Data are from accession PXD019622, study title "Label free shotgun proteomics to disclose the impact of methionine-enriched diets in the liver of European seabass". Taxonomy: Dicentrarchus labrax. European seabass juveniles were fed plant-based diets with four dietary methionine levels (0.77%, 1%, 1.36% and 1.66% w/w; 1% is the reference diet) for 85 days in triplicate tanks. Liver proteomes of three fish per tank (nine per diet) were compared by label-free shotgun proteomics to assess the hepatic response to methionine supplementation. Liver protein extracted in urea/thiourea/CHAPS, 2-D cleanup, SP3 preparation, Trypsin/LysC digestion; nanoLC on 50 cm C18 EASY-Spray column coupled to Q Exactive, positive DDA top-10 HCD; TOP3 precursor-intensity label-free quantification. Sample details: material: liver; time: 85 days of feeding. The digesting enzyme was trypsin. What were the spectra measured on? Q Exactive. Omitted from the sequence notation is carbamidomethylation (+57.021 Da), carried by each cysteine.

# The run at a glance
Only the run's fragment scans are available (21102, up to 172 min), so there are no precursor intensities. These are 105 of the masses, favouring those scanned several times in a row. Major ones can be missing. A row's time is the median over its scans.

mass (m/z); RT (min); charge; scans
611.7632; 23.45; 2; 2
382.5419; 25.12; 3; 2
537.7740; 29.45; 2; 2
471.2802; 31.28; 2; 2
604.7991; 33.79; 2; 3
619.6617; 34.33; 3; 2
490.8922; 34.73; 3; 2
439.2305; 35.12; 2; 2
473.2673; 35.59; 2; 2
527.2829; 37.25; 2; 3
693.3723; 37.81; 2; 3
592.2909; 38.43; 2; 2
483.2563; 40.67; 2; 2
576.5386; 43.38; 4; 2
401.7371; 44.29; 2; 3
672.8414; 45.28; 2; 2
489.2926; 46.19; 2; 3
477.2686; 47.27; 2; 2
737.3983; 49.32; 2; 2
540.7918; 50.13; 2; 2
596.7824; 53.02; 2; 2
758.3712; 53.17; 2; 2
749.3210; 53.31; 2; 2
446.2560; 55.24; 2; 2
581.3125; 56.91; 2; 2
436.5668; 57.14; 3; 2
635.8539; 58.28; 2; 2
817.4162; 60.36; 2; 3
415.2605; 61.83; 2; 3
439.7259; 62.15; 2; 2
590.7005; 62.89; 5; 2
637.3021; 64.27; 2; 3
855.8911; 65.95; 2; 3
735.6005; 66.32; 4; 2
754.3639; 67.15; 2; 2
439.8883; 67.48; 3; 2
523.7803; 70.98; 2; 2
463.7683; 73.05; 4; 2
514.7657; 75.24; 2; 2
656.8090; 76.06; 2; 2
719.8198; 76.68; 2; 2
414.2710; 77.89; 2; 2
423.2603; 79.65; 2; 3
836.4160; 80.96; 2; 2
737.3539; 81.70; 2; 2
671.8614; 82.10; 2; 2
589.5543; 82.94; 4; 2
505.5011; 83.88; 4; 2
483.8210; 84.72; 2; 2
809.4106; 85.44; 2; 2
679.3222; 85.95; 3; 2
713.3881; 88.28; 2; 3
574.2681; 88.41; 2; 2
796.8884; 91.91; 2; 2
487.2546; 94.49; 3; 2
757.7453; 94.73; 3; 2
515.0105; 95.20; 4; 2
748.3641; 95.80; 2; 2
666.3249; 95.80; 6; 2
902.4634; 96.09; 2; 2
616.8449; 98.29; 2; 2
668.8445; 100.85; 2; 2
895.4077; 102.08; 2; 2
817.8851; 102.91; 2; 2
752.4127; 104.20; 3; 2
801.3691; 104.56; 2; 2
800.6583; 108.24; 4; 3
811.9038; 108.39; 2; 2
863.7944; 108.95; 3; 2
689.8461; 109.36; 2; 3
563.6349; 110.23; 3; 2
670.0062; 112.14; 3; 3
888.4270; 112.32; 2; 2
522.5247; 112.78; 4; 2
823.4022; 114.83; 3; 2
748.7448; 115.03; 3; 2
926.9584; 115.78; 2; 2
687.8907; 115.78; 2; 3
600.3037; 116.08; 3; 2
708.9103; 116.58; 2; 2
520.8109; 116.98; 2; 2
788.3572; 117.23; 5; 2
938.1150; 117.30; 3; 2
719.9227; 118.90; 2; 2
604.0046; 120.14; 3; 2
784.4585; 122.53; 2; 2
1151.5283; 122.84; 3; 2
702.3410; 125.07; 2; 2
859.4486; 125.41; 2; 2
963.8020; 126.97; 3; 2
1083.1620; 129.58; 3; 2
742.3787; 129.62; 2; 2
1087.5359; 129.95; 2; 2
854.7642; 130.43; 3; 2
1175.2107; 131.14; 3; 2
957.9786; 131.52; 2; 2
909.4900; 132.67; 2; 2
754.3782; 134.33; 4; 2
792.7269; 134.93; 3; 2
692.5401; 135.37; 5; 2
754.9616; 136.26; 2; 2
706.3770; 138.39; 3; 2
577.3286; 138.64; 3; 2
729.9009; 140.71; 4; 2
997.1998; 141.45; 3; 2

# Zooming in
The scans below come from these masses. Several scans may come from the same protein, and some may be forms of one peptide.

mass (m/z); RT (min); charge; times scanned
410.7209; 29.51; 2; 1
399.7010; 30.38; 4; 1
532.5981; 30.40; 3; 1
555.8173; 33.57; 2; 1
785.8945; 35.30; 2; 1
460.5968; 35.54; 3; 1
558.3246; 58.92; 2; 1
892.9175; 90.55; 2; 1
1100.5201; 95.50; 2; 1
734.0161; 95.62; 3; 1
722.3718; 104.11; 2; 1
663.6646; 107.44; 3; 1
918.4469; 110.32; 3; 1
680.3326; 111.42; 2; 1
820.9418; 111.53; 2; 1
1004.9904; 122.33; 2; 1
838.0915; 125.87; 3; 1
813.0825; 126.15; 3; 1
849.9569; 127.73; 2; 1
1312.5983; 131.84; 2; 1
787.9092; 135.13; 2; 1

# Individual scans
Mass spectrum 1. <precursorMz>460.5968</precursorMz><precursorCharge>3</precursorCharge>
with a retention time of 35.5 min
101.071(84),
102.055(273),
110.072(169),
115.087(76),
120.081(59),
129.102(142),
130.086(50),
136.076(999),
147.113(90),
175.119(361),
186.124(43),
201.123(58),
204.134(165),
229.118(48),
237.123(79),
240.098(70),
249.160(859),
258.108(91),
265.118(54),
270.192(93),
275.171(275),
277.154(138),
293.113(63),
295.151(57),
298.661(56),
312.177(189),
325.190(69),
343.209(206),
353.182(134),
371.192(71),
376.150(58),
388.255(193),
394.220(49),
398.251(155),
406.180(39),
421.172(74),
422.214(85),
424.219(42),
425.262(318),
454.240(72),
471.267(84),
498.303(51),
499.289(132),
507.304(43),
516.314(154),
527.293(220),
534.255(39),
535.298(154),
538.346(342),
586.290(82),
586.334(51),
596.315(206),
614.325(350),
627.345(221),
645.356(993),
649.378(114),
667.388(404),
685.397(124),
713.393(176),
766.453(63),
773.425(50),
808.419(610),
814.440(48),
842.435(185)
Marked peaks: y5 at 667.388, y1 at 175.119, b5 at 614.325, y4 at 538.346, y3 at 425.262, immonium E at 102.055, b4 at 527.293, b5-H2O at 596.315, y2 at 312.177, b7 at 842.435, b6 at 713.393, immonium H at 110.072, b3 at 398.251, internal-LQE-H2O at 353.182, a6 at 685.397, y5-H2O at 649.378, b2 at 270.192, immonium Q at 101.071, internal-LQE at 371.192, y5-H2O²⁺ at 325.190, y6 at 766.453, y2-NH3 at 295.151, b5-H2O²⁺ at 298.661, a5 at 586.334, a7 at 814.440
Putative IDs:
1. RLQESVELLHR (secure, 99%)
Source protein: Sidoreflexin (sfxn5a, A0A8C4I6Y8)
Probable co-eluting peptide: GGGHILPYDQPAR (3+, m/z 460.91): y3 at 343.209, b5 at 422.214, y4 at 471.267, b6 at 535.298, y5 at 586.290

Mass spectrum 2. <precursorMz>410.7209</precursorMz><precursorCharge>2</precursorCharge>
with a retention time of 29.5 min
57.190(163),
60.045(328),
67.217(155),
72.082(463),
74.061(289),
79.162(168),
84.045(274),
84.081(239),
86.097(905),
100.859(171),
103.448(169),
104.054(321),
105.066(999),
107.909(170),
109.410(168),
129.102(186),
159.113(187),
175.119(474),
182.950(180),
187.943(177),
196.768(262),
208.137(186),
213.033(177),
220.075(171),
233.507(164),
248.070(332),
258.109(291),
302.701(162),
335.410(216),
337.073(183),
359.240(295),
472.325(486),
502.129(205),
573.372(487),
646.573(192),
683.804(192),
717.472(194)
Marked peaks: immonium L/I at 86.097, y5 at 573.372, y4 at 472.325, y1 at 175.119, b2 at 248.070, a1 at 60.045, y3 at 359.240, immonium T at 74.061, a2 at 220.075
Putative IDs:
1. SCTIAIR (secure, 98%)
Source protein: Acyl-coenzyme A oxidase (acox1, A0A8C4HYT9)

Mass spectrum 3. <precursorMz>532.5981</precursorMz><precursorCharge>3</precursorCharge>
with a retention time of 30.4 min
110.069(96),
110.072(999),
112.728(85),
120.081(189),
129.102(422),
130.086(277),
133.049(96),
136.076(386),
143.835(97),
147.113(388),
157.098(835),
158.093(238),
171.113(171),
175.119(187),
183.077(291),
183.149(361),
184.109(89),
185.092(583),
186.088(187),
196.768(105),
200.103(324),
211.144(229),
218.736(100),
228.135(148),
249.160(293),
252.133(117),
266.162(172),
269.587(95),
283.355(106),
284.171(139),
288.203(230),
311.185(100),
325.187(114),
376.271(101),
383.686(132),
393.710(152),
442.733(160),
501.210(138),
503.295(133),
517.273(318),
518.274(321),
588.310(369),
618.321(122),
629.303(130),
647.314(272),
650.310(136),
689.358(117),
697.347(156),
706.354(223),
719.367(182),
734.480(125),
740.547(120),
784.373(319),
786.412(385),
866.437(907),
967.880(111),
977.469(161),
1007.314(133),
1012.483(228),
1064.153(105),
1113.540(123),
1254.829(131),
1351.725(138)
Marked peaks: immonium H at 110.072, a2 at 157.098, b2 at 185.092, y1-H2O at 129.102, y1 at 147.113, y4 at 518.274, y6 at 784.373, y1-NH3 at 130.086, y5 at 647.314, y8 at 1012.483, y12²⁺ at 706.354, immonium F at 120.081, y2-H2O at 266.162, y12-H2O²⁺ at 697.347, y2 at 284.171, internal-HESF at 501.210, y6-H2O²⁺ at 383.686, y5-H2O at 629.303, y9 at 1113.540, internal-PLN at 325.187
Putative IDs:
1. SPLNATEVHESFHK (secure, 99%)
Source protein: Acyl-coenzyme A oxidase (acox1, A0A8C4HYT9)

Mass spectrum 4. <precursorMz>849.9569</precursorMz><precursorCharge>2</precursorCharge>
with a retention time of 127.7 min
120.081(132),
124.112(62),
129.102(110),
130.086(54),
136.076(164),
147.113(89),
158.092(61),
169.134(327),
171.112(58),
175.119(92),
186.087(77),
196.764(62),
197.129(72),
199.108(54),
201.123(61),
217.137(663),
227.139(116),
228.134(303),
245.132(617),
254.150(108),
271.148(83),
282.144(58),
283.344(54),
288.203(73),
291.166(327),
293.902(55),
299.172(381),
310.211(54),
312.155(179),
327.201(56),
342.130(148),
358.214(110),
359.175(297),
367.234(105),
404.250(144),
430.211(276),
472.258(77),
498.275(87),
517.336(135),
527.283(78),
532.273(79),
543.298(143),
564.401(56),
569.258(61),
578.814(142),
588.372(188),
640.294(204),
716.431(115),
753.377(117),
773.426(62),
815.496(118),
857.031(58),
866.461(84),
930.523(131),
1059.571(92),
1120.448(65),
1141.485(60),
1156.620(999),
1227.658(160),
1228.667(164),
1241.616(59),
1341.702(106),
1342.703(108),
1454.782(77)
Marked peaks: y11 at 1156.620, a2 at 217.137, b2 at 245.132, internal-LNA at 299.172, y3 at 291.166, internal-LN at 228.134, internal-MLN at 359.175, internal-MLNA at 430.211, internal-PEDVQA at 640.294, y6 at 588.372, y12 13C at 1228.667, y12 at 1227.658, internal-PED at 342.130, y4 at 404.250, b5 at 543.298, y11²⁺ at 578.814, y5 at 517.336, y9 at 930.523, y8 at 815.496, y7 at 716.431, b3 at 358.214, y1-H2O at 129.102, y13 13C at 1342.703, y13 at 1341.702, y10 at 1059.571, y1 at 147.113, y14 at 1454.782, b4 at 472.258, internal-NA at 186.087, internal-PEDVQ at 569.258, internal-NA-CO at 158.092, internal-IS at 201.123, y1-NH3 at 130.086
Putative IDs:
1. IMLNAPEDVQALISGK (secure, 99%)
Source protein: PCI domain-containing protein (LOC127355769, A0A8P4K7M0)

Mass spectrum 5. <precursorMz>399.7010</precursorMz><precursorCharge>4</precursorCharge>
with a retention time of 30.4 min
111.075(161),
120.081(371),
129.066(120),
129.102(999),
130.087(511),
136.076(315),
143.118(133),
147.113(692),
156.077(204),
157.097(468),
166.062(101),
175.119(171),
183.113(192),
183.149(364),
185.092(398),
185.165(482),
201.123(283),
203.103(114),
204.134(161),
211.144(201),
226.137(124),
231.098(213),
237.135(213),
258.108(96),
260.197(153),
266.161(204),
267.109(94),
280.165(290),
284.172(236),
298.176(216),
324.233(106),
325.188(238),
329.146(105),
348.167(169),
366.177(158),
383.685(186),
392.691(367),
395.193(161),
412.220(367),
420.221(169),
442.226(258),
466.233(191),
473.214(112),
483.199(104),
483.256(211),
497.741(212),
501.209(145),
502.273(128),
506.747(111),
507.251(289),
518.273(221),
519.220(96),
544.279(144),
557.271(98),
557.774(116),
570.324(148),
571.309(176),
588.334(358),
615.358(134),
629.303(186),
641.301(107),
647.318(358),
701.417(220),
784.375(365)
The same neutral mass as scan 3, in a different charge state and at about the same time. The peaks in common include scan 3's b2, y1, y2, y4, y5 and y6.
Marked peaks: y1-H2O at 129.102, y1 at 147.113, y1-NH3 at 130.087, a2 at 157.097, b2 at 185.092, immonium F at 120.081, b4 at 412.220, y6²⁺ at 392.691, y6 at 784.375, internal-PL-CO at 183.149, y5 at 647.318, b3-H2O at 280.165, y7²⁺ at 442.226, internal-PLN at 325.188, y2 at 284.172, y4 at 518.273, b3 at 298.176, internal-VH at 237.135, internal-TE at 231.098, y8-H2O²⁺ at 497.741, b5 at 483.256, y2-H2O at 266.161, internal-PL at 211.144, b5-NH3 at 466.233, y6-H2O²⁺ at 383.685, y5-H2O at 629.303, internal-EVH-H2O at 348.167, internal-EVH at 366.177, internal-HESF at 501.209, y9²⁺ 13C at 557.774, internal-TE-CO at 203.103, y8²⁺ at 506.747, y11-NH3²⁺ at 641.301, y9²⁺ at 557.271, internal-HE at 267.109
Putative IDs:
1. SPLNATEVHESFHK (secure, 99%)
Source protein: Acyl-coenzyme A oxidase (acox1, A0A8C4HYT9)

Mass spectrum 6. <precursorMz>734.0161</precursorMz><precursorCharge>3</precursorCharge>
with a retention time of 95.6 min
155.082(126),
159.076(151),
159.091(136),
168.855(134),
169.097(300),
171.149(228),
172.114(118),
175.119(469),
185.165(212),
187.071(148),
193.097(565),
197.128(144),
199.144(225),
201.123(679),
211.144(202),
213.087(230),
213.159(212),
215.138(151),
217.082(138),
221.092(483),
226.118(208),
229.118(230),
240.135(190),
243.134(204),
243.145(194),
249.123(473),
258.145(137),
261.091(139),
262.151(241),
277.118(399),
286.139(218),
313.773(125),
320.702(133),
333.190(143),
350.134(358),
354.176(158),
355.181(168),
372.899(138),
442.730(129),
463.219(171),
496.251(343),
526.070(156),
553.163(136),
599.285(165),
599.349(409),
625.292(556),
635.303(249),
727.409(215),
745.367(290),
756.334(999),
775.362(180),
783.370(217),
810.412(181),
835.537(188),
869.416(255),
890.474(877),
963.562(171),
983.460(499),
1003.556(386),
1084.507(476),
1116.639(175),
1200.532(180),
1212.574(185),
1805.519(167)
Marked peaks: y6 at 756.334, y5 at 625.292, y8 at 983.460, y9 at 1084.507, a2 at 249.123, y1 at 175.119, b2 at 277.118, y4 at 496.251, y7 at 869.416, b6 at 635.303, y2 at 262.151, y14²⁺ at 783.370, internal-PAG at 226.118, y10 at 1212.574, internal-PAGQ at 354.176, y3 at 333.190
Putative IDs:
1. FESSALPAGQQTNLMEYASR (secure, 99%)
Source protein: Heat shock protein 75 kDa, mitochondrial (trap1, A0A8P4GB56)

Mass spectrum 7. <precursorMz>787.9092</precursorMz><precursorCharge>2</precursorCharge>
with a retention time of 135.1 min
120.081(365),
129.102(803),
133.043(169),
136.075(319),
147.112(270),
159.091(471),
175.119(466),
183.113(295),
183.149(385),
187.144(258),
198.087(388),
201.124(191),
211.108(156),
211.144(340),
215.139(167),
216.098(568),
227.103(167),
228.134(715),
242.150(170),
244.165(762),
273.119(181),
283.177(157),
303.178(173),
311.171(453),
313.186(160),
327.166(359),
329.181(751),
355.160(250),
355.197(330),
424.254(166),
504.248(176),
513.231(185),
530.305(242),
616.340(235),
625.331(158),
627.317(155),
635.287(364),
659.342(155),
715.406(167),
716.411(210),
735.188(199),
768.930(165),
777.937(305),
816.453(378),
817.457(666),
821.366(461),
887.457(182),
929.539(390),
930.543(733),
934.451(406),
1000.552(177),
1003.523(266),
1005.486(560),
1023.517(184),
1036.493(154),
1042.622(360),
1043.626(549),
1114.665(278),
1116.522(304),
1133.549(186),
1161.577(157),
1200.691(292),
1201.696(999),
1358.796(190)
Marked peaks: y1-H2O at 129.102, y2 at 244.165, b3 at 329.181, b2 at 228.134, y8 at 1005.486, immonium W at 159.091, y6 at 821.366, b3-H2O at 311.171, y7 at 934.451, y5 at 635.287, y3-H2O at 355.197, y9-NH3 at 1116.522, y1 at 147.112, y9 at 1133.549, y4 at 504.248, b4-H2O at 424.254, internal-LQA at 313.186, b2-NH3 at 211.108
Putative IDs:
1. LNTLQALWMMEPK (secure, 99%)
Source protein: Heat shock protein 75 kDa, mitochondrial (trap1, A0A8P4GB56)

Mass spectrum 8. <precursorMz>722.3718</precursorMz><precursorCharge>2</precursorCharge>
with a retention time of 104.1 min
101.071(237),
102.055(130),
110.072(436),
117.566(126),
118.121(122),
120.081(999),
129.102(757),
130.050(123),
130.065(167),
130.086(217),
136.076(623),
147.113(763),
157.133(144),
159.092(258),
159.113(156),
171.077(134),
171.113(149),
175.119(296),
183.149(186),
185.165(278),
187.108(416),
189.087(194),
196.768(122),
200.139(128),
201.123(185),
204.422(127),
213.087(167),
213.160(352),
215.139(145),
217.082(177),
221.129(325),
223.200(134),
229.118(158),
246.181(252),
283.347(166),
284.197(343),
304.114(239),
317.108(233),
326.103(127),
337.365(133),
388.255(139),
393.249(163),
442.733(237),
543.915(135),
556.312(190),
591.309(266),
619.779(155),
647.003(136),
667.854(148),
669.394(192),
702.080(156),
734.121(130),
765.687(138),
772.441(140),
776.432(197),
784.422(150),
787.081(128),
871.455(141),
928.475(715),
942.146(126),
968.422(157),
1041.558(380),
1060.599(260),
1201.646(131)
Marked peaks: immonium F at 120.081, y1 at 147.113, y1-H2O at 129.102, y8 at 928.475, immonium Y at 136.076, b2 at 187.108, y9 at 1041.558, y2 at 246.181, internal-STD at 304.114, y1-NH3 at 130.086, y5 at 669.394, y4 at 556.312, y3 at 393.249, a2 at 159.113, y6 at 784.422, y7 at 871.455
Putative IDs:
1. VSTDLGSDLYFVK (secure, 99%)
Source protein: RNA polymerase-associated protein LEO1 (A0A8C4IFQ4)

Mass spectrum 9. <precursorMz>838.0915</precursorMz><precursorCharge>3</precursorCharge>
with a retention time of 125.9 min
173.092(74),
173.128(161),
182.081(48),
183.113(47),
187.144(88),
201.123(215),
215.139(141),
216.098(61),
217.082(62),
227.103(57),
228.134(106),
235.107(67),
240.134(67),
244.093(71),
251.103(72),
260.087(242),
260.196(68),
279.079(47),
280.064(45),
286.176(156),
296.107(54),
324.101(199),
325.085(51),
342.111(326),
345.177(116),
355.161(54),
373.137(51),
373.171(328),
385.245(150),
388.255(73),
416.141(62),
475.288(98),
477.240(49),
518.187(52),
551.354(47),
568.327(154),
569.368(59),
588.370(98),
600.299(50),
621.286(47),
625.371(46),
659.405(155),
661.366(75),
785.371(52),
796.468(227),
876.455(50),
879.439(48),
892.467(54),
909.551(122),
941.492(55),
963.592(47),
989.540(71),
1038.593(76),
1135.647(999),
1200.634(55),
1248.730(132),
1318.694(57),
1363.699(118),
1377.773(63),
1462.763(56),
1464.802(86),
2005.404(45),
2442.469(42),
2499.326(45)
Marked peaks: y11 at 1135.647, b4 at 373.171, internal-SGD at 260.087, y8 at 796.468, b2 at 201.123, a2 at 173.128, y6-NH3²⁺ at 286.176, y7 at 659.405, y11²⁺ at 568.327, y12 at 1248.730, y9 at 909.551, a4 at 345.177, internal-IN at 228.134, y6 at 588.370, y5 at 475.288, y14 at 1464.802, y10 at 1038.593, internal-PELHAL at 661.366, y4 at 388.255, internal-NE at 244.093, y2 at 260.196, internal-FS at 235.107, b3-H2O at 240.134, y13 at 1377.773, internal-SE at 217.082, internal-NEGD at 416.141, internal-SAG at 216.098, internal-PE at 227.103, b4-H2O at 355.161, y17²⁺ at 892.467, b6 at 600.299, b2-H2O at 183.113
Putative IDs:
1. ISGDINEGDFSELPELHALSAGLK (secure, 99%)
Source protein: Acyl-coenzyme A oxidase (acox1, A0A8C4HYT9)

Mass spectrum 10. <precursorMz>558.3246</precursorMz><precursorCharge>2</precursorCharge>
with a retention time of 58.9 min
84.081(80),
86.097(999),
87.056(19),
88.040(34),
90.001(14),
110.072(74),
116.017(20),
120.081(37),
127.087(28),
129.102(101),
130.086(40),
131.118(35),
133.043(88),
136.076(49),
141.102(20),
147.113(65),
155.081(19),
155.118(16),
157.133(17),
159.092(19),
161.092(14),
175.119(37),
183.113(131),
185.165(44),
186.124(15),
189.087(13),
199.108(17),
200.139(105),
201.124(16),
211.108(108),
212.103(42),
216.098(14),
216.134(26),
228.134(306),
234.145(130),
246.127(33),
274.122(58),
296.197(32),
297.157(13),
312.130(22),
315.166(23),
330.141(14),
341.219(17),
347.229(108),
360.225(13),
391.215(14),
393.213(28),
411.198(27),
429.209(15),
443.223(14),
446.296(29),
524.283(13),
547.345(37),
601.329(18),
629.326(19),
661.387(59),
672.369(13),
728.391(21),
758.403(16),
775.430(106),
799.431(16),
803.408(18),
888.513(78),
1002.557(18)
Marked peaks: immonium L/I at 86.097, b2 at 228.134, internal-TV-H2O at 183.113, y2 at 234.145, b2-NH3 at 211.108, y3 at 347.229, y7 at 775.430, a2 at 200.139, y1-H2O at 129.102, immonium K-NH3 at 84.081, y8 at 888.513, y1 at 147.113, y6 at 661.387, y1-NH3 at 130.086, y5 at 547.345, y4 at 446.296, y2-H2O at 216.134, internal-NTV at 315.166, internal-NNT-H2O at 312.130, immonium N at 87.056, y9 at 1002.557, b3 at 341.219, internal-TV at 201.124, y7-NH3 at 758.403, internal-NNTV at 429.209, internal-NT at 216.098, internal-LNNT at 443.223, internal-NNT at 330.141, internal-NTV-H2O at 297.157
Putative IDs:
1. LNLNNTVLSK (secure, 99%)
Source protein: Bifunctional glutamate/proline--tRNA ligase (eprs1, A0A8C4NRT5)

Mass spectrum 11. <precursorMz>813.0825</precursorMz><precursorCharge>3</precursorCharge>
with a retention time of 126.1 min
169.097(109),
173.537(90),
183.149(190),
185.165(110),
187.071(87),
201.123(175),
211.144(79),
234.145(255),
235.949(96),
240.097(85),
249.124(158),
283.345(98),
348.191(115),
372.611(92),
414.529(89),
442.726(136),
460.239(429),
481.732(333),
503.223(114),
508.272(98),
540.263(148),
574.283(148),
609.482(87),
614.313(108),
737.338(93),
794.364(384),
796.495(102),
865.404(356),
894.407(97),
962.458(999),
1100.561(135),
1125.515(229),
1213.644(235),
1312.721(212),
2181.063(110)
Marked peaks: y9 at 962.458, y4 at 460.239, y7 at 794.364, y8 at 865.404, y9²⁺ at 481.732, y2 at 234.145, b11 at 1213.644, y10 at 1125.515, b12 at 1312.721, internal-PL-CO at 183.149, internal-PLAEE at 540.263, y5 at 574.283, b10 at 1100.561, internal-PAGYN at 503.223, internal-PA at 169.097, y6 at 737.338, internal-PL at 211.144
Putative IDs:
1. LGPLAEEFKDLVYPAGYNPESK (probable, 90%)
Source protein: DNA helicase (XRCC6, E6ZGL6)

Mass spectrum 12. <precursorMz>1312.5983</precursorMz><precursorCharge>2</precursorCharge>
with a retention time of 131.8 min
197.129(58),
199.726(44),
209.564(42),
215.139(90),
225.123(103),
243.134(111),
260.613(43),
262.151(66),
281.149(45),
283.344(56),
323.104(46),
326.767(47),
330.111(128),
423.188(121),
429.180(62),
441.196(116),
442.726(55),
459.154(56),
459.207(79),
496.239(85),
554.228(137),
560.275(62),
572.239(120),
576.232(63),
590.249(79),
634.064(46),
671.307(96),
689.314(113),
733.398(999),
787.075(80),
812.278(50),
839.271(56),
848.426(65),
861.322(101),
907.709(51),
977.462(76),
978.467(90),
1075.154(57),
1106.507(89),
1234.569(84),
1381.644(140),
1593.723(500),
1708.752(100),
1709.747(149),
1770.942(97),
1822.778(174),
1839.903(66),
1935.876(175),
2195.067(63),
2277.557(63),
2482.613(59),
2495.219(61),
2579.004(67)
Marked peaks: y6 at 733.398, y13 at 1593.723, y16 at 1935.876, y15 at 1822.778, y14 13C at 1709.747, y11 at 1381.644, b5-H2O at 572.239, b4-H2O at 441.196, b6 at 689.314, b2 at 243.134, b2-H2O at 225.123, y14 at 1708.752, b6-H2O at 671.307, y8 13C at 978.467, a2 at 215.139, y9 at 1106.507, y10 at 1234.569, b5 at 590.249, b4 at 459.207, y8 at 977.462, y2 at 262.151, y7 at 848.426
Putative IDs:
1. EIESMVLNDPDFQEEDPNFLSR (secure, 99%)
Source protein: Acyl-coenzyme A oxidase (acox1, A0A8C4HYT9)

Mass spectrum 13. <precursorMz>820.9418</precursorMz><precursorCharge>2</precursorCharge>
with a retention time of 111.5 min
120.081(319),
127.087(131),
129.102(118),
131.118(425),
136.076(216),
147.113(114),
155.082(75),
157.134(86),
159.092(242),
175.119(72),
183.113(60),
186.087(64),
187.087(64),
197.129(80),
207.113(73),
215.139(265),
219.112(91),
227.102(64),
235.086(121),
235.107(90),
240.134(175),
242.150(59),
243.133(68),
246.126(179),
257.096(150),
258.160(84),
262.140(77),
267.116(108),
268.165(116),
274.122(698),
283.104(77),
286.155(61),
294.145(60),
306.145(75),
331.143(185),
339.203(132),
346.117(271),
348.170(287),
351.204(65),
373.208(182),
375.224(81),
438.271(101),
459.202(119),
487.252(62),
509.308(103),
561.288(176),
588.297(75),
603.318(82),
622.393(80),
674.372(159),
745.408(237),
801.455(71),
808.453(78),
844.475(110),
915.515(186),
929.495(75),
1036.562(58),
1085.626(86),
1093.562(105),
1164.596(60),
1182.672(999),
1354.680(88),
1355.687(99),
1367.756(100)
Marked peaks: y12 at 1182.672, b2 at 274.122, internal-CGQ at 346.117, y7 at 745.408, y9 at 915.515, b3 at 331.143, a2 at 246.126, y5 at 561.288, y6 at 674.372, internal-PGLA at 339.203, b4 at 459.202, y1-H2O at 129.102, internal-PGL at 268.165, y1 at 147.113, y8 at 844.475, internal-PGLAVA at 509.308, internal-PGLAV at 438.271, y14 at 1367.756, y11 at 1085.626, y3 at 375.224, y2 at 262.140, internal-GLA at 242.150
Putative IDs:
1. LCGQPGLAVALGELDK (probable, 90%)
Source protein: Bifunctional glutamate/proline--tRNA ligase (eprs1, A0A8C4NRT5)

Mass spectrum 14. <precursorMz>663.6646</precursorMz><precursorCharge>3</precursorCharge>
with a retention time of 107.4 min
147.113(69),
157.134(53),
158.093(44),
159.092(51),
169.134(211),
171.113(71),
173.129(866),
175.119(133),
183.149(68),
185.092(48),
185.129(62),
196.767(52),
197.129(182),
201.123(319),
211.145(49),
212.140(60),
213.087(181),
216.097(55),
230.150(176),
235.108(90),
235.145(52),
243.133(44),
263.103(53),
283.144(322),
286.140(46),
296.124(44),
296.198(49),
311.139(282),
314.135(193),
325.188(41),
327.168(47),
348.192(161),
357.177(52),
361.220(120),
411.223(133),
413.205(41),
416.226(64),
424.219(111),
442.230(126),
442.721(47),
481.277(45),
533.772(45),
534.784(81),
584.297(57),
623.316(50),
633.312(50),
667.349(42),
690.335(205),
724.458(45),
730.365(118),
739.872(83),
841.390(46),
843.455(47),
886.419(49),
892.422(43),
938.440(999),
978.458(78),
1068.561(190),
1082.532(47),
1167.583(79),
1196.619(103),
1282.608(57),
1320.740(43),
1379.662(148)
Marked peaks: y8 at 938.440, a2 at 173.129, internal-FY-CO at 283.144, b2 at 201.123, internal-FY at 311.139, internal-VP-CO at 169.134, y12²⁺ at 690.335, internal-PDT at 314.135, internal-VP at 197.129, internal-PD at 213.087, internal-TK at 230.150, b3 at 348.192, y12 at 1379.662, y1 at 175.119, internal-PDTK at 442.230, y3 at 361.220, internal-FD-CO at 235.108, y13²⁺ at 739.872, y10 at 1167.583, internal-TK-H2O at 212.140, y10²⁺ at 584.297, y11 at 1282.608, internal-FD at 263.103, y5 at 623.316, y15-NH3²⁺ at 886.419, internal-PS at 185.092, y7 at 841.390, y9²⁺ at 533.772, y1-NH3 at 158.093, internal-PDT-H2O at 296.124, internal-VPDT at 413.205
Putative IDs:
1. SIFYVPDTKPSMFDVSR (secure, 99%)
Source protein: Heat shock protein 75 kDa, mitochondrial (trap1, A0A8P4GB56)
Probable co-eluting peptide: LGVPVVDIGAPQLSMHSIR (3+, m/z 663.70): b2 at 171.113, y6 at 730.365, y7 at 843.455, y9 at 1068.561, y11 at 1196.619

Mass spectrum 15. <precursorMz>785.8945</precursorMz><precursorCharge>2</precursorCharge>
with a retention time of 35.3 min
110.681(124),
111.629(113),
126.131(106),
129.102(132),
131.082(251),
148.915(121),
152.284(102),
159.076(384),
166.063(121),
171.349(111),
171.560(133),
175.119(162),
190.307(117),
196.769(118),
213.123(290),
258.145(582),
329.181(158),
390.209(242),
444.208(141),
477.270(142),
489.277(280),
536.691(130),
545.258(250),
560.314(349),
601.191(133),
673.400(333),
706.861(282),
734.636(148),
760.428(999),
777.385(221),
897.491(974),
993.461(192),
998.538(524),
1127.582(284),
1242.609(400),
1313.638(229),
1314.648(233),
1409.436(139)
Marked peaks: y7 at 760.428, y8 at 897.491, b3 at 258.145, y9 at 998.538, y11 at 1242.609, b2 at 159.076, y5 at 560.314, y6 at 673.400, y10 at 1127.582, y13²⁺ at 706.861, y4 at 489.277, a2 at 131.082, y3 at 390.209, y12 13C at 1314.648, y12 at 1313.638, prec-NH3²⁺ at 777.385, b10-H2O at 993.461, y1 at 175.119, b4 at 329.181, b5 at 444.208
Putative IDs:
1. SAVADETHSLAVNTR (secure, 99%)
Source protein: Vitellogenin domain-containing protein (mttp, A0A8C4GF82)

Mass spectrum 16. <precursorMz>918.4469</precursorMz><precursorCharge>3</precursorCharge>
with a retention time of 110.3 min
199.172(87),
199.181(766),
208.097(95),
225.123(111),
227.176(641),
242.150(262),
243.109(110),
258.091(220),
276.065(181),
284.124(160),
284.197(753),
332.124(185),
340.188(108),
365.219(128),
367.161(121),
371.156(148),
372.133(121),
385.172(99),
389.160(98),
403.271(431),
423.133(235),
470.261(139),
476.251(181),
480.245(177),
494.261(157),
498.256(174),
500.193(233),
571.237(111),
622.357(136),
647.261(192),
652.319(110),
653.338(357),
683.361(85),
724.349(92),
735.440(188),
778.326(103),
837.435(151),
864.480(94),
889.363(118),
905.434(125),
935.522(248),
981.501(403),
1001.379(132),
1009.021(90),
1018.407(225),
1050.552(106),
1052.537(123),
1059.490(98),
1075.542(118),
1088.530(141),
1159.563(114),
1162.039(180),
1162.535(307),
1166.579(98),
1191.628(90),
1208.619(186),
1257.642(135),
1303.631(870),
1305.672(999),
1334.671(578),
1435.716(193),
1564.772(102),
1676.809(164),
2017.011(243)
Marked peaks: y12 at 1305.672, a2 at 199.181, b3 at 284.197, b2 at 227.176, y12²⁺ at 653.338, y21²⁺ 13C at 1162.535, y8 at 935.522, internal-PCNQ at 500.193, internal-PCNQF at 647.261, y6 at 735.440, y11 at 1208.619, y4-H2O at 476.251, y21²⁺ at 1162.039, y16 at 1676.809, internal-EPG at 284.124, y4 at 494.261, internal-PGTD at 371.156, y5 at 622.357, y3 at 365.219, internal-PCN at 372.133, internal-PGTDAE at 571.237, internal-GGQ at 243.109, y9 at 1050.552, internal-EPGT at 385.172, y7 at 864.480
Putative IDs:
1. ILGFPCNQFGGQEPGTDAEIKEFAK (secure, 99%)
Source protein: phospholipid-hydroperoxide glutathione peroxidase (A0A8C4NUE5)

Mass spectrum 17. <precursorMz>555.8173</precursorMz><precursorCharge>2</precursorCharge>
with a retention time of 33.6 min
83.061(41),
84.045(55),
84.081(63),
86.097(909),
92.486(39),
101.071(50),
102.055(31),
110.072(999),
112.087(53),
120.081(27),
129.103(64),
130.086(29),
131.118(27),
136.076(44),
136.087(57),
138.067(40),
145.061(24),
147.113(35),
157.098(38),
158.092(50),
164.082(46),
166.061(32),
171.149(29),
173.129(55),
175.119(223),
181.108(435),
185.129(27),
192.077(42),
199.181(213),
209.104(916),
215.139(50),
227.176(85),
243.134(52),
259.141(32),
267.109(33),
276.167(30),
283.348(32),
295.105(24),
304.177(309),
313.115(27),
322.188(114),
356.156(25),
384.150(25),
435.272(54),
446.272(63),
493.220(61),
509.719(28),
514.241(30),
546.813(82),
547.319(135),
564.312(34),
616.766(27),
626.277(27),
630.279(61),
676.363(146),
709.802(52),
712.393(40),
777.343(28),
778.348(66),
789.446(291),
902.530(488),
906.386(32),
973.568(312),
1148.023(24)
Marked peaks: immonium H at 110.072, b2 at 209.104, immonium L/I at 86.097, y8 at 902.530, a2 at 181.108, y9 at 973.568, b3-H2O at 304.177, y7 at 789.446, y1 at 175.119, y6 at 676.363, y5 at 547.319, b3 at 322.188, prec-H2O²⁺ at 546.813, y4 at 446.272, immonium E-H2O at 84.045, b4 at 435.272, immonium R-NH3 at 112.087, internal-LE at 243.134, y1-NH3 at 158.092, internal-LE-CO at 215.139, b5 at 564.312, y2-NH3 at 259.141, immonium E at 102.055, y2 at 276.167, internal-AL at 185.129
Putative IDs:
1. HALLETAVTR (secure, 99%)
Source protein: Sidoreflexin (sfxn5a, A0A8C4I6Y8)
Probable co-eluting peptide: ILEGSGAQEFHCSAR (3+, m/z 554.60): b2 at 227.176, y4 at 493.220, y5 at 630.279, y6 at 777.343, y7 at 906.386

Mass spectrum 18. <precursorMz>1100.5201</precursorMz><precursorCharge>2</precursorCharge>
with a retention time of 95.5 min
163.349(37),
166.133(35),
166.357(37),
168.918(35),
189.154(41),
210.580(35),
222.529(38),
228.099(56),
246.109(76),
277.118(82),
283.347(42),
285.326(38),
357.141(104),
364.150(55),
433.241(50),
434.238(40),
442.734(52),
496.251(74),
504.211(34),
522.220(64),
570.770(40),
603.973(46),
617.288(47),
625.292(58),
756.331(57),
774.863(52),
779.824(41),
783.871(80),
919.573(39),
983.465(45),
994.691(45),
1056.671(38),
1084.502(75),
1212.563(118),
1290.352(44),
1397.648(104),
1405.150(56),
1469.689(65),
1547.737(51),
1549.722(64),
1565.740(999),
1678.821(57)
Same neutral mass as scan 6, at another charge and at about the same time. The peaks in common include scan 6's b2, y4, y5, y6, y8, y9 and y10.
Marked peaks: y14 at 1565.740, y10 at 1212.563, y12 at 1397.648, b2 at 277.118, internal-SSA at 246.109, y9 at 1084.502, y4 at 496.251, b5 at 522.220, y5 at 625.292, y6 at 756.331, y15 at 1678.821, internal-SSA-H2O at 228.099, b3 at 364.150, y14-NH3²⁺ at 774.863, y14-H2O at 1547.737, b6-H2O at 617.288, y8 at 983.465, b5-H2O at 504.211
Putative IDs:
1. FESSALPAGQQTNLMEYASR (secure, 99%)
Source protein: Heat shock protein 75 kDa, mitochondrial (trap1, A0A8P4GB56)

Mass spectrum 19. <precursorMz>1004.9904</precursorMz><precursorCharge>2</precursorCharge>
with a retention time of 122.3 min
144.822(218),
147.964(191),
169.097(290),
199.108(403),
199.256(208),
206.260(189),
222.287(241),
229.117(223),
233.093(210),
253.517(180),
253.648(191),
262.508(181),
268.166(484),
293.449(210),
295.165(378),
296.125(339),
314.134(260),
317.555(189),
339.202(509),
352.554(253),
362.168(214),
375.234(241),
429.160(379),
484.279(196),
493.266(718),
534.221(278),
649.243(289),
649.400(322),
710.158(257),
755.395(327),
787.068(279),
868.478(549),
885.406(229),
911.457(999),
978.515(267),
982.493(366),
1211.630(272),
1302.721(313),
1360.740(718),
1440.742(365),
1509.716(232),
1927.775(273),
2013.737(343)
Marked peaks: y12 at 1360.740, y4 at 493.266, y2 at 295.165, b6 at 649.243, b5 at 534.221, y8 at 978.515
Putative IDs:
1. YGPTDDPSVVEKDLPTYL (probable, 90%)
Source protein: phospholipid-hydroperoxide glutathione peroxidase (A0A8C4NUE5)

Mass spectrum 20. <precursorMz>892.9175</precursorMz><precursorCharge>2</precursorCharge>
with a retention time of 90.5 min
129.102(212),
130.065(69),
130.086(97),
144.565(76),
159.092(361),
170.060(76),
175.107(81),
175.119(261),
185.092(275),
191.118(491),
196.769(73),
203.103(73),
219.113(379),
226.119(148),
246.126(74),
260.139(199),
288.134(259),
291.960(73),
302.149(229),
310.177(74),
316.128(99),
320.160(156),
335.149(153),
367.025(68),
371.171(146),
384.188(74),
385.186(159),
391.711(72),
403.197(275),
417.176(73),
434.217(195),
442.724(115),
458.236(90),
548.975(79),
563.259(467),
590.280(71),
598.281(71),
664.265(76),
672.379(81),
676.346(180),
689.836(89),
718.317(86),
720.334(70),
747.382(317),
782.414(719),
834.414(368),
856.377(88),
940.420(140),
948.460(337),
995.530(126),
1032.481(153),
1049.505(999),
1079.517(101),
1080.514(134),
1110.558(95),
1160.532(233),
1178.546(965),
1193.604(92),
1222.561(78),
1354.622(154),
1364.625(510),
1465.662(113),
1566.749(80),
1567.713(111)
Marked peaks: y9 at 1049.505, y10 at 1178.546, y11 at 1364.625, a2 at 191.118, y4 at 563.259, b2 at 219.113, y7 at 834.414, immonium W at 159.092, y8 at 948.460, y6 at 747.382, b4-H2O at 403.197, internal-TT-H2O at 185.092, y1 at 175.119, internal-TW at 288.134, y10-H2O at 1160.532, b3-H2O at 302.149, internal-TW-CO at 260.139, y3 at 434.217, y5 at 676.346, b3 at 320.160, y9-NH3 at 1032.481, y2 at 335.149, y12 at 1465.662, internal-WE at 316.128, b6-H2O at 718.317, internal-TT-CO at 175.107, b11 at 1222.561, internal-TT at 203.103, internal-TWE at 417.176
Putative IDs:
1. AFTTWETNSAIEVCR (secure, 99%)
Source protein: Acyl-coenzyme A oxidase (acox1, A0A8C4HYT9)
Probable co-eluting peptide: EKPQEADGIDSVVVVDNVPQVGPER (3+, m/z 892.79): y4 at 458.236, y7 at 782.414, y9 at 995.530, y10 at 1110.558

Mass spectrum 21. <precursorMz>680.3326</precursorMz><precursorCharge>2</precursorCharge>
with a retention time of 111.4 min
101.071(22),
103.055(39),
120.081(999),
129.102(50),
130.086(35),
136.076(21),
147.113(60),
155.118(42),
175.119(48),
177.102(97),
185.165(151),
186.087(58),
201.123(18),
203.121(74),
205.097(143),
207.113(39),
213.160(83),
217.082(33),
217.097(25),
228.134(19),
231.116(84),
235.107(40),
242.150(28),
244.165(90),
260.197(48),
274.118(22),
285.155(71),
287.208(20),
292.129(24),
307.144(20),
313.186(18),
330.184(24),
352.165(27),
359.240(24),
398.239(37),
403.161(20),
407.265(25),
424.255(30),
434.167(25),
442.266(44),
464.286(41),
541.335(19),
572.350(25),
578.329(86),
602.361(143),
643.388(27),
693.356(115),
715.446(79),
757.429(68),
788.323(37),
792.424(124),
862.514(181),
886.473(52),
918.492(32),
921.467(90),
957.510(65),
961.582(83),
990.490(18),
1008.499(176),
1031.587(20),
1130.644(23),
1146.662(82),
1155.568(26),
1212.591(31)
Marked peaks: immonium F at 120.081, y9 at 1008.499, b2 at 205.097, y7 at 792.424, y6 at 693.356, a2 at 177.102, y8 at 921.467, y5 at 578.329, y1 at 147.113, y1-H2O at 129.102, y2 at 260.197, y4 at 464.286, internal-FS at 235.107, internal-FS-CO at 207.113, y1-NH3 at 130.086, internal-SE at 217.082, y11 at 1212.591, b3 at 352.165, y10 at 1155.568, y3 at 407.265, internal-FS-H2O at 217.097, internal-DNGF at 434.167, internal-GFS at 292.129, internal-GFS-H2O at 274.118, y9-H2O at 990.490
Putative IDs:
1. FGFSEVDNGFLK (secure, 99%)
Source protein: Acyl-coenzyme A oxidase (acox1, A0A8C4HYT9)

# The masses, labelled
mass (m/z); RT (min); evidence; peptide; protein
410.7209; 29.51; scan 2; SCTIAIR; acox1
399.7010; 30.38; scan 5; SPLNATEVHESFHK; acox1
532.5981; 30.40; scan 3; SPLNATEVHESFHK; acox1
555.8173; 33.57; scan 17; HALLETAVTR; sfxn5a
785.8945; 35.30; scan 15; SAVADETHSLAVNTR; mttp
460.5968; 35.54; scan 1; RLQESVELLHR; sfxn5a
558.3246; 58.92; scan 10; LNLNNTVLSK; eprs1
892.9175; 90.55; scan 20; AFTTWETNSAIEVCR; acox1
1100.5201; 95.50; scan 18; FESSALPAGQQTNLMEYASR; trap1
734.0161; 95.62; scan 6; FESSALPAGQQTNLMEYASR; trap1
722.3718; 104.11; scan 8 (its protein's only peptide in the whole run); VSTDLGSDLYFVK; RNA polymerase-associated protein LEO1 (A0A8C4IFQ4) (rests on one peptide)
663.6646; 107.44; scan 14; SIFYVPDTKPSMFDVSR; trap1
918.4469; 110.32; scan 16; ILGFPCNQFGGQEPGTDAEIKEFAK; phospholipid-hydroperoxide glutathione peroxidase (A0A8C4NUE5)
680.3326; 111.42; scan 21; FGFSEVDNGFLK; acox1
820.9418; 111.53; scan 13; LCGQPGLAVALGELDK; eprs1
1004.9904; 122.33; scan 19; YGPTDDPSVVEKDLPTYL; phospholipid-hydroperoxide glutathione peroxidase (A0A8C4NUE5)
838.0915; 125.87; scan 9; ISGDINEGDFSELPELHALSAGLK; acox1
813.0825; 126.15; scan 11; LGPLAEEFKDLVYPAGYNPESK; XRCC6
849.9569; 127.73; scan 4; IMLNAPEDVQALISGK; PCI domain-containing protein (A0A8P4K7M0)
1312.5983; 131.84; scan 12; EIESMVLNDPDFQEEDPNFLSR; acox1
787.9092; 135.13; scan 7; LNTLQALWMMEPK; trap1

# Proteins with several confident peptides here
- Scans 1 and 17: 2 peptides of Sidoreflexin (sfxn5a, A0A8C4I6Y8). These scans cover residues 41-51 and 229-238 of its 322 residues.
- Scans 2, 3, 5, 9, 12, 20 and 21: 6 peptides of Acyl-coenzyme A oxidase (acox1, A0A8C4HYT9). These scans cover residues 35-56, 232-243, 298-304, 357-395 and 641-654 of its 663 residues.
- Scans 6, 7, 14 and 18: 3 peptides of Heat shock protein 75 kDa, mitochondrial (trap1, A0A8P4GB56). These scans cover residues 307-319, 356-372 and 485-504 of its 719 residues.
- Scans 10 and 13: 2 peptides of Bifunctional glutamate/proline--tRNA ligase (eprs1, A0A8C4NRT5). These scans cover residues 88-103 and 424-433 of its 1687 residues.
- Scans 16 and 19: 2 peptides of phospholipid-hydroperoxide glutathione peroxidase (A0A8C4NUE5). These scans cover residues 58-82 and 141-158 of its 158 residues.